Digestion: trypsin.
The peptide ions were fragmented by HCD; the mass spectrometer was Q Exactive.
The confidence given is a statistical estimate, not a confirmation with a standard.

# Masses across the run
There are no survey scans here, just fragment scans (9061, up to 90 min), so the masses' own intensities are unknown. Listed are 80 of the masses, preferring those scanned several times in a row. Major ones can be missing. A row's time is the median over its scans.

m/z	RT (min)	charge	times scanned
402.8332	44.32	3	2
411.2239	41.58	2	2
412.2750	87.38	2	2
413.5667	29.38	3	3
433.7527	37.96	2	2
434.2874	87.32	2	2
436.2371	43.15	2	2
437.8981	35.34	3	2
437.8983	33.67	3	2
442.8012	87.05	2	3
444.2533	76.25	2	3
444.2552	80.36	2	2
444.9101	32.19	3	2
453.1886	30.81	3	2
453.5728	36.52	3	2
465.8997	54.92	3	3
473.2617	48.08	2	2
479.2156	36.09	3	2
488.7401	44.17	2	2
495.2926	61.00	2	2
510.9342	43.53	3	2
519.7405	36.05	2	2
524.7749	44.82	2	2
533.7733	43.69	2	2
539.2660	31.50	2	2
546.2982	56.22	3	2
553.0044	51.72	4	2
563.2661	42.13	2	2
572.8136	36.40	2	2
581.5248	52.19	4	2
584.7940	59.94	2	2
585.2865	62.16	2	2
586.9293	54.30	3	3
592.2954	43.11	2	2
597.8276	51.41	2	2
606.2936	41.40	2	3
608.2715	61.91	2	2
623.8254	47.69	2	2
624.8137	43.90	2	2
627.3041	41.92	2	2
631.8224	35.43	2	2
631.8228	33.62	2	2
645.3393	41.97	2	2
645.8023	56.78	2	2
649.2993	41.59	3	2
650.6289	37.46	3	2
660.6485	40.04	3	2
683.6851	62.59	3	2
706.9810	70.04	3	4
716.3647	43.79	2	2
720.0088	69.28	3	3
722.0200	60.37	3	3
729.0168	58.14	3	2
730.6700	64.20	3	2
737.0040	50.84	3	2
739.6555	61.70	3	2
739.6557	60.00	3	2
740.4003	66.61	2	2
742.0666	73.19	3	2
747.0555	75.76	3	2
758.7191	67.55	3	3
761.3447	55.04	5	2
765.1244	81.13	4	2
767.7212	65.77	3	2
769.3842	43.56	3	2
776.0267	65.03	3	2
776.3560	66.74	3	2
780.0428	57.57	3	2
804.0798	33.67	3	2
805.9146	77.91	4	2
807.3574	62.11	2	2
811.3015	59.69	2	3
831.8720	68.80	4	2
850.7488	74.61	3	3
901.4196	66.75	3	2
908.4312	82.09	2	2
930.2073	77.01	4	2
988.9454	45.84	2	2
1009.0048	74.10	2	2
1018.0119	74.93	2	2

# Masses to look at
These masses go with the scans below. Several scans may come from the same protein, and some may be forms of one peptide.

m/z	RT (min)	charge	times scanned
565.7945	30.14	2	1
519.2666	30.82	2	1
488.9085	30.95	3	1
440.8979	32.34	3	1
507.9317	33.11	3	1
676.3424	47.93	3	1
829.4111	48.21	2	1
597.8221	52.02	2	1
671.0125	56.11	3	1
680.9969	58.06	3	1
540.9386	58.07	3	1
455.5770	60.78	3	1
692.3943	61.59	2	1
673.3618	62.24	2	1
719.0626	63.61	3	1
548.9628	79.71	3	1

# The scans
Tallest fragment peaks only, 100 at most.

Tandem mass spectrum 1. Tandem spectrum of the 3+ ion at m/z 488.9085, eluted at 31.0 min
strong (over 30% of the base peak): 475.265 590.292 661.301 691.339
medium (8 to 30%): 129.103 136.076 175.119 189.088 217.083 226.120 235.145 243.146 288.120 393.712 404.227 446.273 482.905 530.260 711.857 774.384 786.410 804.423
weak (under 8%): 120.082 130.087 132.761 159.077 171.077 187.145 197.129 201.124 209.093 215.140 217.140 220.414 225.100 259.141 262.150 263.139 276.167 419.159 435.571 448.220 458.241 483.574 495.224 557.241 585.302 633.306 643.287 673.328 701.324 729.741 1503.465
Rank 1: NKSEAMLTDAQTR - almost certain
Annotated peaks: 691.339 [y(6)]; 475.265 [y(4)]; 590.292 [y(5)]; 661.301 [b(6)]; 530.260 [b(5)]; 804.423 [y(7)]; 404.227 [y(3)]; 786.410 [y(7)-H2O]; 217.083 [SE internal]; 288.120 [SEA internal]; 774.384 [b(7)]; 175.119 [y(1)]; 243.146 [b(2)]; 393.712 [y(7)-H2O 2+]; 226.120 [b(2)-NH3]; 189.088 [SE-CO internal]; 482.905 [precursor-H2O 3+]; 643.287 [b(6)-H2O]; 633.306 [a(6)]; 419.159 [SEAM internal]; 276.167 [y(2)]; 673.328 [y(6)-H2O]; 187.145 [LT-CO internal]; 458.241 [y(4)-NH3]; 215.140 [LT internal]; 197.129 [LT-H2O internal]; 259.141 [y(2)-NH3]

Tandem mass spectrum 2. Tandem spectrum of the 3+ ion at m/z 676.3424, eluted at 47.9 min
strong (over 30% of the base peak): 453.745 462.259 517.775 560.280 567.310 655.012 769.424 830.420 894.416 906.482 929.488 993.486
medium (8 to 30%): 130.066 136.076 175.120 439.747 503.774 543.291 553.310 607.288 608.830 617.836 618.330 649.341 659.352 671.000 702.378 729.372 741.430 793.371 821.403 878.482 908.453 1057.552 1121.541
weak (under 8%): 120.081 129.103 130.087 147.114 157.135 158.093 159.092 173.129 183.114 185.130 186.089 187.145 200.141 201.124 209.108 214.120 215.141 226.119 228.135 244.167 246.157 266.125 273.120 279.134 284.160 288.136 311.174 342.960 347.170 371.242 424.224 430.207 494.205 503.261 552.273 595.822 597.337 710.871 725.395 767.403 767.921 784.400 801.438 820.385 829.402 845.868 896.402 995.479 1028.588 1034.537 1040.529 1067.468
Rank 1: TLRPETAHQVTWLM[Oxidation]GDR - almost certain
Annotated peaks: 517.775 [b(9) 2+]; 769.424 [b(7)]; 830.420 [y(7)-CH4SO]; 894.416 [y(7)]; 906.482 [b(8)]; 655.012 [precursor-CH4SO 3+]; 993.486 [y(8)]; 567.310 [b(10) 2+]; 453.745 [b(8) 2+]; 929.488 [y(8)-CH4SO]; 793.371 [y(6)]; 175.120 [y(1)]; 608.830 [b(11)-H2O 2+]; 1121.541 [y(9)]; 729.372 [y(6)-CH4SO]; 607.288 [y(5)]; 617.836 [b(11) 2+]; 1057.552 [y(9)-CH4SO]; 741.430 [a(7)]; 543.291 [y(5)-CH4SO]; 878.482 [a(8)]; 494.205 [y(4)]; 552.273 [y(9)-H2O 2+]; 371.242 [b(3)]; 159.092 [W immonium]; 187.145 [a(2)]; 430.207 [y(4)-CH4SO]; 173.129 [VT-CO internal]; 710.871 [b(12) 2+]; 347.170 [y(3)]; 597.337 [b(5)]; 1034.537 [b(9)]; 266.125 [HQ internal]; 215.141 [b(2)]; 820.385 [y(14)-NH3 2+]; 228.135 [QV internal]; 273.120 [y(2)-NH3]; 158.093 [y(1)-NH3]; 288.136 [TW internal]; 200.141 [QV-CO internal]; 201.124 [VT internal]; 183.114 [VT-H2O internal]

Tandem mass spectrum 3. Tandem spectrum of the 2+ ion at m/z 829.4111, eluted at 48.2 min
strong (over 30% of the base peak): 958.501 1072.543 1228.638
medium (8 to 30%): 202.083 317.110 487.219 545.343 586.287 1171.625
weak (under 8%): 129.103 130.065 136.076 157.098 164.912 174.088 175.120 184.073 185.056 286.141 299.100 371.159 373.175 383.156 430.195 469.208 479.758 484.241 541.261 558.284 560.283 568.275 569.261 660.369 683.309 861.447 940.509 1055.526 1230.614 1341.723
Rank 1: NSDLGVNPSNDGSIIR - almost certain
Annotated peaks: 958.501 [y(9)]; 1072.543 [y(10)]; 1228.638 [y(12)]; 202.083 [b(2)]; 545.343 [y(5)]; 317.110 [b(3)]; 1171.625 [y(11)]; 487.219 [b(5)]; 586.287 [b(6)]; 175.120 [y(1)]; 1341.723 [y(13)]; 286.141 [DLG internal]; 861.447 [y(8)]; 569.261 [b(6)-NH3]; 299.100 [b(3)-H2O]; 1055.526 [y(10)-NH3]; 568.275 [b(6)-H2O]; 129.103 [GV-CO internal]; 479.758 [y(9) 2+]; 184.073 [b(2)-H2O]; 660.369 [y(6)]; 430.195 [b(4)]; 683.309 [b(7)-NH3]; 469.208 [b(5)-H2O]; 185.056 [b(2)-NH3]; 373.175 [SDLG internal]; 174.088 [a(2)]; 157.098 [GV internal]

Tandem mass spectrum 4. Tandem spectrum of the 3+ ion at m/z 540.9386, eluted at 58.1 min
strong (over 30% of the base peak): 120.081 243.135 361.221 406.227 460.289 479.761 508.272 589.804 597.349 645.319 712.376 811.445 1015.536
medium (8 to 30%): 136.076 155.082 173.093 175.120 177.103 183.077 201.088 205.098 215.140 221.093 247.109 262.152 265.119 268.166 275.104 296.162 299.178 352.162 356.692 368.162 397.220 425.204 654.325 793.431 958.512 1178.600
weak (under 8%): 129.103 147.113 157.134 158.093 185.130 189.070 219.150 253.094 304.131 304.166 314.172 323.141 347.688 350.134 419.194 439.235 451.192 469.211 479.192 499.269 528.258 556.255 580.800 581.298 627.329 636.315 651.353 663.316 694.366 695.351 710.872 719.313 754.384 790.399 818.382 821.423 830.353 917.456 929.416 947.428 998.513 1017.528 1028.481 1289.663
Rank 1: EALEYGFVDHVVSR - almost certain
Annotated peaks: 508.272 [y(9) 2+]; 712.376 [y(6)]; 589.804 [y(10) 2+]; 597.349 [y(5)]; 811.445 [y(7)]; 645.319 [y(11)-H2O 2+]; 243.135 [LE internal]; 120.081 [F immonium]; 460.289 [y(4)]; 361.221 [y(3)]; 1015.536 [y(9)]; 406.227 [y(7) 2+]; 479.761 [y(8) 2+]; 173.093 [a(2)]; 201.088 [b(2)]; 296.162 [b(3)-H2O]; 299.178 [y(5) 2+]; 136.076 [Y immonium]; 215.140 [LE-CO internal]; 654.325 [y(11) 2+]; 262.152 [y(2)]; 183.077 [b(2)-H2O]; 356.692 [y(6) 2+]; 958.512 [y(8)]; 177.103 [GF-CO internal]; 205.098 [GF internal]; 368.162 [YGF internal]; 1178.600 [y(10)]; 175.120 [y(1)]; 425.204 [b(4)-H2O]; 221.093 [YG internal]; 397.220 [y(7)-H2O 2+]; 793.431 [y(7)-H2O]; 352.162 [VDH internal]; 157.134 [AL-CO internal]; 253.094 [DH internal]; 710.872 [y(12) 2+]; 581.298 [y(10)-H2O 2+ 13C]; 499.269 [y(9)-H2O 2+]; 314.172 [b(3)]; 580.800 [y(10)-H2O 2+]; 304.166 [GFV internal]; 347.688 [y(6)-H2O 2+]; 694.366 [y(6)-H2O]; 350.134 [EYG internal]; 695.351 [y(6)-NH3]; 185.130 [AL internal]; 419.194 [GFVD internal]; 998.513 [y(9)-NH3]; 158.093 [y(1)-NH3]

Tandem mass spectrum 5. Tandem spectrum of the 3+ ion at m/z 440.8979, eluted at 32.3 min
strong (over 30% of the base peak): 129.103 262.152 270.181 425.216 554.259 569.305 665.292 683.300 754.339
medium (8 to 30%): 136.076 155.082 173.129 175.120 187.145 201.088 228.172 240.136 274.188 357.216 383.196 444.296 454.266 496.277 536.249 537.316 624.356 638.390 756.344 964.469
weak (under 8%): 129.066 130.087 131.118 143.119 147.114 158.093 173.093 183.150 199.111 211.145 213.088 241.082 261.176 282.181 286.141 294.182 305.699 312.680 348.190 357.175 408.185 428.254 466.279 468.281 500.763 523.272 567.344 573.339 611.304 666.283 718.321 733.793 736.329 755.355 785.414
Rank 1: VKEPIAEEYSR - almost certain
Annotated peaks: 554.259 [y(4)]; 425.216 [y(3)]; 754.339 [y(6)]; 683.300 [y(5)]; 262.152 [y(2)]; 665.292 [y(5)-H2O]; 136.076 [Y immonium]; 175.120 [y(1)]; 536.249 [y(4)-H2O]; 454.266 [b(4)]; 201.088 [AE internal]; 228.172 [b(2)]; 357.216 [b(3)]; 964.469 [y(8)]; 638.390 [b(6)]; 173.093 [AE-CO internal]; 211.145 [b(2)-NH3]; 736.329 [y(6)-H2O]; 468.281 [KEPI internal]; 282.181 [PIA internal]; 408.185 [y(3)-NH3]; 158.093 [y(1)-NH3]

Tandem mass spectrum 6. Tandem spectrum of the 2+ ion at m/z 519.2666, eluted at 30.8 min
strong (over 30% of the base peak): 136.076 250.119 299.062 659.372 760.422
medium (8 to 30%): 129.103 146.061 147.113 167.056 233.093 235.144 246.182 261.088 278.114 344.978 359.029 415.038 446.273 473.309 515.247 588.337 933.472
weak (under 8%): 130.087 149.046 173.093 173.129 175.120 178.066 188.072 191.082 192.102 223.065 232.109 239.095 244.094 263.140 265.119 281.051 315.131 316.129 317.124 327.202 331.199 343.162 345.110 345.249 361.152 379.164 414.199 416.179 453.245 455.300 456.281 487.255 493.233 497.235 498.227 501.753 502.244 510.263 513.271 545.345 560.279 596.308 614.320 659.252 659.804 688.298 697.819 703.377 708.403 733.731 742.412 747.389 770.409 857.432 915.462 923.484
Rank 1: NYTADQVVK - almost certain
Annotated peaks: 760.422 [y(7)]; 250.119 [a(2)]; 136.076 [Y immonium]; 659.372 [y(6)]; 278.114 [b(2)]; 588.337 [y(5)]; 473.309 [y(4)]; 261.088 [b(2)-NH3]; 147.113 [y(1)]; 129.103 [y(1)-H2O]; 246.182 [y(2)]; 416.179 [TADQ internal]; 345.249 [y(3)]; 414.199 [ADQV internal]; 315.131 [ADQ internal]; 456.281 [y(4)-NH3]; 130.087 [y(1)-NH3]; 265.119 [YT internal]; 244.094 [DQ internal]; 361.152 [b(3)-H2O]; 742.412 [y(7)-H2O]; 923.484 [y(8)]; 379.164 [b(3)]; 343.162 [DQV internal]; 455.300 [y(4)-H2O]; 327.202 [QVV internal]; 453.245 [y(8)-H2O 2+]; 510.263 [precursor-H2O 2+]; 173.093 [TA internal]

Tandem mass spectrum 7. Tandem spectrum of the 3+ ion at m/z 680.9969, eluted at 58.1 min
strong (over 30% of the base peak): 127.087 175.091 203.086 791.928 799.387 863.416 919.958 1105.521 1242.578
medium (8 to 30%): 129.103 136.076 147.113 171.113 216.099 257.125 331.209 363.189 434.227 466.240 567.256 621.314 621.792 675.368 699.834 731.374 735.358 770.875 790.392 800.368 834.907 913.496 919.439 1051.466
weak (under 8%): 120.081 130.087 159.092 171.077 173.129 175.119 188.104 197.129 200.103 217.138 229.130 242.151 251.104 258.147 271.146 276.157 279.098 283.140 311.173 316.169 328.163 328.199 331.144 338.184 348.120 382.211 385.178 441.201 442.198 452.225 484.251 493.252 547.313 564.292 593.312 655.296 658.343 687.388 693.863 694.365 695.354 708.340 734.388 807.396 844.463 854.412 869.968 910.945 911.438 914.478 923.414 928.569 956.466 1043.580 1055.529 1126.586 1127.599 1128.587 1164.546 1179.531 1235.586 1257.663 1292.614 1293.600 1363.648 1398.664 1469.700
Rank 1: AMIGAGAAGVHWEDQLASEK - almost certain
Annotated peaks: 863.416 [y(17) 2+]; 203.086 [b(2)]; 175.091 [a(2)]; 799.387 [y(15) 2+]; 919.958 [y(18) 2+]; 1105.521 [y(9)]; 1242.578 [y(10)]; 363.189 [y(3)]; 834.907 [y(16) 2+]; 621.792 [y(10) 2+]; 434.227 [y(4)]; 919.439 [y(8)]; 675.368 [y(6)]; 735.358 [y(13) 2+]; 129.103 [y(1)-H2O]; 790.392 [y(7)]; 171.113 [IG internal]; 147.113 [y(1)]; 699.834 [y(12) 2+]; 770.875 [y(14) 2+]; 257.125 [GAGA internal]; 854.412 [y(17)-H2O 2+]; 1398.664 [y(12)]; 258.147 [y(2)-H2O]; 276.157 [y(2)]; 130.087 [y(1)-NH3]; 242.151 [QL internal]; 1469.700 [y(13)]; 338.184 [y(6) 2+]; 547.313 [y(5)]; 911.438 [y(18)-NH3 2+]; 159.092 [W immonium]; 200.103 [AGA internal]; 910.945 [y(18)-H2O 2+]; 658.343 [y(6)-NH3]; 316.169 [b(3)]

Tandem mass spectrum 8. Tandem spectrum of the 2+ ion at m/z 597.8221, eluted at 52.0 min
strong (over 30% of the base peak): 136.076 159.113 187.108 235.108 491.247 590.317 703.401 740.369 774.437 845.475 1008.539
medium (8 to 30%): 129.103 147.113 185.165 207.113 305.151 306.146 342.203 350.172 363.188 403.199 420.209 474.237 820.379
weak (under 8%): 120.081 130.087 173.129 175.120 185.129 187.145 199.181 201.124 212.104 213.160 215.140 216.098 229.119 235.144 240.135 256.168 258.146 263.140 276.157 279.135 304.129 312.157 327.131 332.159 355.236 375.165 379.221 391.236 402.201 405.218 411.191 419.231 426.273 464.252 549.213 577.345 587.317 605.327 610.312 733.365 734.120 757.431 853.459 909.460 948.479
Rank 1: SVYAALVAGSEK - almost certain
Annotated peaks: 774.437 [y(8)]; 159.113 [a(2)]; 1008.539 [y(10)]; 136.076 [Y immonium]; 845.475 [y(9)]; 590.317 [y(6)]; 491.247 [y(5)]; 703.401 [y(7)]; 187.108 [b(2)]; 235.108 [YA internal]; 420.209 [y(4)]; 350.172 [b(3)]; 207.113 [YA-CO internal]; 306.146 [YAA internal]; 474.237 [b(5)-H2O]; 129.103 [y(1)-H2O]; 403.199 [b(4)-H2O]; 363.188 [y(3)]; 147.113 [y(1)]; 185.165 [LV-CO internal]; 419.231 [YAAL internal]; 402.201 [y(4)-H2O]; 130.087 [y(1)-NH3]; 263.140 [VY internal]; 587.317 [b(6)-H2O]; 258.146 [y(2)-H2O]; 185.129 [AL internal]; 256.168 [AAL internal]; 605.327 [b(6)]; 216.098 [AGS internal]; 332.159 [b(3)-H2O]; 276.157 [y(2)]; 235.144 [VY-CO internal]; 757.431 [b(8)-H2O]; 213.160 [LV internal]; 355.236 [AALV internal]

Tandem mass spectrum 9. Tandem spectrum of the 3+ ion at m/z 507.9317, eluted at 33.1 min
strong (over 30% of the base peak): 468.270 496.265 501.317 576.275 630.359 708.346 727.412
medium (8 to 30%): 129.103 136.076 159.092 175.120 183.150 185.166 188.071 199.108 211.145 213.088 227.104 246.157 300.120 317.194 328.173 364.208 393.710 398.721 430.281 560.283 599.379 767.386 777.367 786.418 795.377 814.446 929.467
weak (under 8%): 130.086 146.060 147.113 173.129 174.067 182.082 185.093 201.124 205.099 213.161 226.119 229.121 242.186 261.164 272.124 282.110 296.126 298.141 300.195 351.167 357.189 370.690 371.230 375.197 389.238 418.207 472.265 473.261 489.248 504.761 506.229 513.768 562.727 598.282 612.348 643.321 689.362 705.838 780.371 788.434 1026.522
Rank 1: RGGGPAPDSPEAIAAR - almost certain
Annotated peaks: 496.265 [b(6)]; 727.412 [y(7)]; 468.270 [a(6)]; 708.346 [b(8)]; 501.317 [y(5)]; 630.359 [y(6)]; 364.208 [y(7) 2+]; 213.088 [PD internal]; 795.377 [b(9)]; 430.281 [y(4)]; 814.446 [y(8)]; 328.173 [b(4)]; 929.467 [y(9)]; 317.194 [y(3)]; 175.120 [y(1)]; 300.120 [PDS internal]; 199.108 [PE-CO internal]; 777.367 [b(9)-H2O]; 246.157 [y(2)]; 227.104 [PE internal]; 398.721 [y(8)-H2O 2+]; 767.386 [a(9)]; 185.093 [SP internal]; 612.348 [y(6)-H2O]; 1026.522 [y(10)]; 513.768 [y(10) 2+]; 298.141 [PEA internal]; 282.110 [PDS-H2O internal]; 504.761 [y(10)-H2O 2+]; 226.119 [GPA internal]

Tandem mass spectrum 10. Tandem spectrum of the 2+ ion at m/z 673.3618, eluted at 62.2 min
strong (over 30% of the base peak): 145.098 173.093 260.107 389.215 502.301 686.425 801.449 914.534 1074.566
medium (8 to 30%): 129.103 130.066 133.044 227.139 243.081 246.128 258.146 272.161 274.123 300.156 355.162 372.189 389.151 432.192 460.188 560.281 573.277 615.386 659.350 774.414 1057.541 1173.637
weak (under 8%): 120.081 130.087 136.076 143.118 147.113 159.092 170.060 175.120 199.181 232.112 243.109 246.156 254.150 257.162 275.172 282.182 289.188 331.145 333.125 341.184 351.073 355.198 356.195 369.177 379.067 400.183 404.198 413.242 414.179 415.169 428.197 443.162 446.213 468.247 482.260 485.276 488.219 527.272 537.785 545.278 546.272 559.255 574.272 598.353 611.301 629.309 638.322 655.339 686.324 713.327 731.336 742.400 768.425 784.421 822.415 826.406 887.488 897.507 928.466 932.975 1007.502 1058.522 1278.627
Rank 1: TAVC[Carbamidomethyl]IDAILNQK - almost certain
Annotated peaks: 801.449 [y(7)]; 173.093 [b(2)]; 1074.566 [y(9)]; 914.534 [y(8)]; 502.301 [y(4)]; 389.215 [y(3)]; 145.098 [a(2)]; 686.425 [y(6)]; 260.107 [VC[Carbamidomethyl] internal]; 1173.637 [y(10)]; 272.161 [b(3)]; 615.386 [y(5)]; 246.128 [C[Carbamidomethyl]I-CO internal]; 460.188 [C[Carbamidomethyl]IDA internal]; 432.192 [b(4)]; 372.189 [y(3)-NH3]; 389.151 [C[Carbamidomethyl]ID internal]; 129.103 [y(1)-H2O]; 133.044 [C(cam) immonium]; 258.146 [y(2)-NH3]; 1057.541 [y(9)-NH3]; 300.156 [IDA internal]; 274.123 [C[Carbamidomethyl]I internal]; 537.785 [y(9) 2+]; 413.242 [IDAI internal]; 275.172 [y(2)]; 485.276 [y(4)-NH3]; 784.421 [y(7)-NH3]; 232.112 [VC[Carbamidomethyl]-CO internal]; 243.109 [NQ internal]; 545.278 [b(5)]; 257.162 [y(2)-H2O]; 254.150 [b(3)-H2O]; 897.507 [y(8)-NH3]; 147.113 [y(1)]; 404.198 [a(4)]; 488.219 [VC[Carbamidomethyl]ID internal]; 356.195 [LNQ internal]; 331.145 [AVC[Carbamidomethyl] internal]; 731.336 [b(7)]; 130.087 [y(1)-NH3]; 598.353 [y(5)-NH3]; 414.179 [b(4)-H2O]; 713.327 [b(7)-H2O]

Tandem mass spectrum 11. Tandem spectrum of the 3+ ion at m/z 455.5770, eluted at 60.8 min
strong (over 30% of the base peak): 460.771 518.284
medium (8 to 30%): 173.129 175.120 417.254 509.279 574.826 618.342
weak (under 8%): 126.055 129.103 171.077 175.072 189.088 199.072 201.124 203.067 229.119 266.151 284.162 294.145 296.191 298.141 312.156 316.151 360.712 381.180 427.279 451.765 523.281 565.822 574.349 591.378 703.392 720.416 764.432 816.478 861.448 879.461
Rank 1: ESIDSLEFLRR - almost certain
Annotated peaks: 518.284 [y(8) 2+]; 460.771 [y(7) 2+]; 574.826 [y(9) 2+]; 509.279 [y(8)-H2O 2+]; 417.254 [y(6) 2+]; 175.120 [y(1)]; 173.129 [SI-CO internal]; 618.342 [y(10) 2+]; 703.392 [y(5)-NH3]; 296.191 [y(4) 2+]; 574.349 [y(4)-NH3]; 199.072 [b(2)-H2O]; 360.712 [y(5) 2+]; 201.124 [SI internal]; 298.141 [SID-H2O internal]; 565.822 [y(9)-H2O 2+]; 451.765 [y(7)-H2O 2+]; 229.119 [ID internal]; 591.378 [y(4)]; 316.151 [SID internal]; 203.067 [DS internal]; 427.279 [y(3)-NH3]; 189.088 [a(2)]; 720.416 [y(5)]; 816.478 [y(6)-NH3]; 175.072 [DS-CO internal]; 312.156 [b(3)-H2O]

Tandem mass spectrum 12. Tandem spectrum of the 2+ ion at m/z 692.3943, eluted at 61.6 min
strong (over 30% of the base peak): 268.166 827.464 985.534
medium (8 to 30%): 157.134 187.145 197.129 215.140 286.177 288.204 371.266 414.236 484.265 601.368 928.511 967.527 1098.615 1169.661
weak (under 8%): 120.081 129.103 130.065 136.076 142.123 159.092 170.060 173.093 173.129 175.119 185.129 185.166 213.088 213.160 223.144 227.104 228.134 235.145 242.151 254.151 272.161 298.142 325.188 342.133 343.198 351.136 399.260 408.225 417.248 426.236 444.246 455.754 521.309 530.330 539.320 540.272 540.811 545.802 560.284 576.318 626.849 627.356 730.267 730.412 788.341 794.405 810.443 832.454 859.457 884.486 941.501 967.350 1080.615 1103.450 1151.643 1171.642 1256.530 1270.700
Rank 1: LTAIGTPEALELR - almost certain
Annotated peaks: 985.534 [y(9)]; 827.464 [y(7)]; 268.166 [b(3)-H2O]; 197.129 [b(2)-H2O]; 1169.661 [y(11)]; 1098.615 [y(10)]; 928.511 [y(8)]; 286.177 [b(3)]; 601.368 [y(5)]; 288.204 [y(2)]; 371.266 [a(4)]; 157.134 [AI-CO internal]; 215.140 [b(2)]; 484.265 [y(9)-H2O 2+]; 187.145 [a(2)]; 414.236 [y(7) 2+]; 539.320 [b(6)-H2O]; 343.198 [TAIG internal]; 1080.615 [y(10)-H2O]; 175.119 [y(1)]; 185.129 [AI internal]; 1151.643 [y(11)-H2O]; 455.754 [y(8)-H2O 2+]; 530.330 [y(4)]; 399.260 [b(4)]; 254.151 [IGT-H2O internal]; 242.151 [AIG internal]; 417.248 [y(3)]; 730.412 [y(6)]; 173.093 [TA internal]; 298.142 [PEA internal]; 272.161 [IGT internal]; 540.811 [y(10)-H2O 2+]; 1270.700 [y(12)]; 227.104 [PE internal]; 627.356 [y(12)-H2O 2+ 13C]; 810.443 [y(7)-NH3]; 626.849 [y(12)-H2O 2+]

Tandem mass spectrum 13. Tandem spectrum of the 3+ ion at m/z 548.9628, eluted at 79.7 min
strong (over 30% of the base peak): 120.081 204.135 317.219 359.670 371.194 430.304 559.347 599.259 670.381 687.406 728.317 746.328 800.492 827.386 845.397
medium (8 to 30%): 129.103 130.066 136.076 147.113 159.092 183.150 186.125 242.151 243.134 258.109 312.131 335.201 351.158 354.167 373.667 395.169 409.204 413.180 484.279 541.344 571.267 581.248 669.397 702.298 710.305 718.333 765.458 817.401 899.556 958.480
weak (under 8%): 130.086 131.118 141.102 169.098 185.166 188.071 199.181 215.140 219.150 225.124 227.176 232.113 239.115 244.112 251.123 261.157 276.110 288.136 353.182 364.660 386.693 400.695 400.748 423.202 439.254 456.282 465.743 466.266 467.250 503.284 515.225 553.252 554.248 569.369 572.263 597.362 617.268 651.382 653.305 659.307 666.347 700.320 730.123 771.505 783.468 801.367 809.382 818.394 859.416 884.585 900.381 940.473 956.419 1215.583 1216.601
Rank 1: SSHTWFVLQEILGK - almost certain
Annotated peaks: 800.492 [y(7)]; 746.328 [b(6)]; 687.406 [y(6)]; 845.397 [b(7)]; 670.381 [y(6)-NH3]; 559.347 [y(5)]; 204.135 [y(2)]; 317.219 [y(3)]; 728.317 [b(6)-H2O]; 599.259 [b(5)]; 371.194 [LQE internal]; 430.304 [y(4)]; 120.081 [F immonium]; 827.386 [b(7)-H2O]; 581.248 [b(5)-H2O]; 718.333 [a(6)]; 413.180 [b(4)]; 242.151 [LQ internal]; 669.397 [y(6)-H2O]; 484.279 [LQEI internal]; 129.103 [y(1)-H2O]; 258.109 [QE internal]; 335.201 [y(6)-H2O 2+]; 899.556 [y(8)]; 159.092 [W immonium]; 817.401 [a(7)]; 147.113 [y(1)]; 186.125 [y(2)-H2O]; 312.131 [b(3)]; 958.480 [b(8)]; 395.169 [b(4)-H2O]; 571.267 [a(5)]; 373.667 [b(6) 2+]; 243.134 [EI internal]; 215.140 [EI-CO internal]; 572.263 [HTWF internal]; 130.086 [y(1)-NH3]; 400.748 [y(7) 2+]; 364.660 [b(6)-H2O 2+]; 199.181 [IL-CO internal]; 225.124 [EI-H2O internal]; 353.182 [LQE-H2O internal]; 423.202 [b(7) 2+]; 239.115 [HT internal]; 783.468 [y(7)-NH3]; 1215.583 [b(10)]; 940.473 [b(8)-H2O]; 288.136 [TW internal]; 227.176 [IL internal]

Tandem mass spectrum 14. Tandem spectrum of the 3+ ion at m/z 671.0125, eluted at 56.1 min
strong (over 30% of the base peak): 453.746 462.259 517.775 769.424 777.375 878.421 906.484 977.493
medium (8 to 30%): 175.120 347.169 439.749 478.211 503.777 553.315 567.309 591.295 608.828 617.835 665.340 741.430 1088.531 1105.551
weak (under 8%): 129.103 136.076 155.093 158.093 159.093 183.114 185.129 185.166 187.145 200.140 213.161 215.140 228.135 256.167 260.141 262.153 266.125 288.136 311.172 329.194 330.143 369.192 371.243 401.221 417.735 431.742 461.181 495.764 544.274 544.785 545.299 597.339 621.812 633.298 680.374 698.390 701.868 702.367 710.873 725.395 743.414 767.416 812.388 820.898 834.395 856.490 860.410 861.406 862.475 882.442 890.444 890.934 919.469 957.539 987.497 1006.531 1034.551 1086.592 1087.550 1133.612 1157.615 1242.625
Against scan 2, this peptide measures about 15.99 Da lighter. Shared peaks include scan 2's b(8) 2+, b(9), b(9) 2+, b(10) 2+, b(11) 2+, b(12) 2+, y(1) and y(3). Moved by the same mass: that scan's y(4) to 478.211, y(5) to 591.295, y(6) to 777.375, y(7) to 878.421, y(8) to 977.493.
Rank 1: TLRPETAHQVTWLMGDR - almost certain
Annotated peaks: 517.775 [b(9) 2+]; 878.421 [y(7)]; 769.424 [b(7)]; 977.493 [y(8)]; 906.484 [b(8)]; 777.375 [y(6)]; 453.746 [b(8) 2+]; 665.340 [precursor-NH3 3+]; 1105.551 [y(9)]; 567.309 [b(10) 2+]; 591.295 [y(5)]; 608.828 [b(11)-H2O 2+]; 175.120 [y(1)]; 478.211 [y(4)]; 741.430 [a(7)]; 1088.531 [y(9)-NH3]; 617.835 [b(11) 2+]; 347.169 [y(3)]; 698.390 [b(6)]; 371.243 [b(3)]; 621.812 [y(10) 2+]; 544.274 [y(9)-H2O 2+]; 680.374 [b(6)-H2O]; 597.339 [b(5)]; 266.125 [HQ internal]; 187.145 [a(2)]; 767.416 [b(13) 2+]; 890.444 [y(15)-NH3 2+]; 702.367 [b(12)-NH3 2+]; 710.873 [b(12) 2+]; 820.898 [y(14) 2+]; 159.093 [W immonium]; 288.136 [TW internal]; 200.140 [QV-CO internal]; 1034.551 [b(9)]; 461.181 [y(4)-NH3]; 701.868 [b(12)-H2O 2+]; 1087.550 [y(9)-H2O]; 228.135 [QV internal]; 401.221 [TWL internal]; 860.410 [y(7)-H2O]; 330.143 [y(3)-NH3]; 812.388 [y(14)-NH3 2+]; 215.140 [b(2)]; 158.093 [y(1)-NH3]; 1133.612 [b(10)]; 260.141 [TW-CO internal]

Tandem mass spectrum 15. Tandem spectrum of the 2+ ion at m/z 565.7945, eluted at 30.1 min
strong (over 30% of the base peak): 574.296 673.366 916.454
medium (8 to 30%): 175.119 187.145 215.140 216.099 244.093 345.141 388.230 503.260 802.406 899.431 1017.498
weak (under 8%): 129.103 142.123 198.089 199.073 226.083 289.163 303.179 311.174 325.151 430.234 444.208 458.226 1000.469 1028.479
Rank 1: ITNEVADVNR - almost certain
Annotated peaks: 574.296 [y(5)]; 916.454 [y(8)]; 673.366 [y(6)]; 388.230 [y(3)]; 802.406 [y(7)]; 1017.498 [y(9)]; 187.145 [a(2)]; 503.260 [y(4)]; 345.141 [TNE internal]; 216.099 [TN internal]; 215.140 [b(2)]; 244.093 [NE internal]; 175.119 [y(1)]; 899.431 [y(8)-NH3]; 1000.469 [y(9)-NH3]; 444.208 [TNEV internal]; 311.174 [b(3)-H2O]; 458.226 [b(4)]; 289.163 [y(2)]; 226.083 [NE-H2O internal]; 430.234 [a(4)]; 198.089 [TN-H2O internal]

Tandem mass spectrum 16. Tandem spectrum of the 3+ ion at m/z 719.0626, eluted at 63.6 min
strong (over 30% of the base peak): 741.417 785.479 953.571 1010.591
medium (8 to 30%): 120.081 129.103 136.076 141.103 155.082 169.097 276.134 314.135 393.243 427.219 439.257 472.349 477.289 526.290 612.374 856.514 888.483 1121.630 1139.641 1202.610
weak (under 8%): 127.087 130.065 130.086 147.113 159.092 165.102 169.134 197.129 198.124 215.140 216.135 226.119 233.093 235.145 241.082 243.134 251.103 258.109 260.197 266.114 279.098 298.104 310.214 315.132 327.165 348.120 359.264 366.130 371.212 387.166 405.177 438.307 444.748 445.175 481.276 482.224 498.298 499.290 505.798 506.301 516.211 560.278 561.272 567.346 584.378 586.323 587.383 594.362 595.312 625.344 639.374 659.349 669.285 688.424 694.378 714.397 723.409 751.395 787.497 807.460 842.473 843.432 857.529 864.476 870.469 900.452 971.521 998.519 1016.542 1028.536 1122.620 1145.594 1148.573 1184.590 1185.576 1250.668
Rank 1: SSKPVIEFQEGPAPTDLVIK - almost certain
Annotated peaks: 785.479 [y(7)]; 953.571 [y(9)]; 1010.591 [y(10)]; 741.417 [b(7)]; 120.081 [F immonium]; 393.243 [y(7) 2+]; 129.103 [y(1)-H2O]; 1139.641 [y(11)]; 526.290 [PTDLV internal]; 276.134 [FQ internal]; 612.374 [b(6)]; 856.514 [y(8)]; 888.483 [b(8)]; 439.257 [PVIE internal]; 477.289 [y(9) 2+]; 314.135 [PTD internal]; 1202.610 [b(11)]; 169.097 [PA internal]; 472.349 [y(4)]; 427.219 [PTDL internal]; 155.082 [GP internal]; 141.103 [PA-CO internal]; 1121.630 [y(11)-H2O]; 723.409 [b(7)-H2O]; 197.129 [PV internal]; 1145.594 [b(10)]; 147.113 [y(1)]; 258.109 [QE internal]; 310.214 [PVI internal]; 405.177 [EFQ internal]; 499.290 [b(5)]; 226.119 [GPA internal]; 1016.542 [b(9)]; 639.374 [PTDLVI internal]; 586.323 [PVIEF internal]; 688.424 [y(6)]; 1122.620 [y(11)-NH3]; 387.166 [EFQ-H2O internal]; 315.132 [QEG internal]; 169.134 [PV-CO internal]; 594.362 [b(6)-H2O]; 260.197 [y(2)]; 371.212 [b(7) 2+]; 506.301 [y(10) 2+ 13C]; 505.798 [y(10) 2+]; 870.469 [b(8)-H2O]; 625.344 [y(12)-H2O 2+]; 438.307 [KPVI internal]; 595.312 [PAPTDL internal]; 1184.590 [b(11)-H2O]; 998.519 [b(9)-H2O]; 215.140 [IE-CO internal]; 216.135 [SK internal]; 127.087 [GP-CO internal]; 243.134 [IE internal]; 1250.668 [y(12)-NH3]; 198.124 [SK-H2O internal]; 482.224 [PAPTD internal]; 359.264 [y(3)]; 130.086 [y(1)-NH3]; 481.276 [b(5)-H2O]; 1185.576 [b(11)-NH3]; 584.378 [a(6)]; 444.748 [b(8) 2+]; 587.383 [y(5)]

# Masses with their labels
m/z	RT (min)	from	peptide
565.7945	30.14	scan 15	ITNEVADVNR
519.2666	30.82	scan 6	NYTADQVVK
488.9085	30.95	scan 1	NKSEAMLTDAQTR
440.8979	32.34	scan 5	VKEPIAEEYSR
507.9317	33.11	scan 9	RGGGPAPDSPEAIAAR
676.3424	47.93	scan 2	TLRPETAHQVTWLM[Oxidation]GDR
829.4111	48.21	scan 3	NSDLGVNPSNDGSIIR
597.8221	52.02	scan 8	SVYAALVAGSEK
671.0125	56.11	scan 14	TLRPETAHQVTWLMGDR
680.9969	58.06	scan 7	AMIGAGAAGVHWEDQLASEK
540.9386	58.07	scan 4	EALEYGFVDHVVSR
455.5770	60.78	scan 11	ESIDSLEFLRR
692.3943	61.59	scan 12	LTAIGTPEALELR
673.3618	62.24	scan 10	TAVC[Carbamidomethyl]IDAILNQK
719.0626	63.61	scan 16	SSKPVIEFQEGPAPTDLVIK
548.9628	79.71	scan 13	SSHTWFVLQEILGK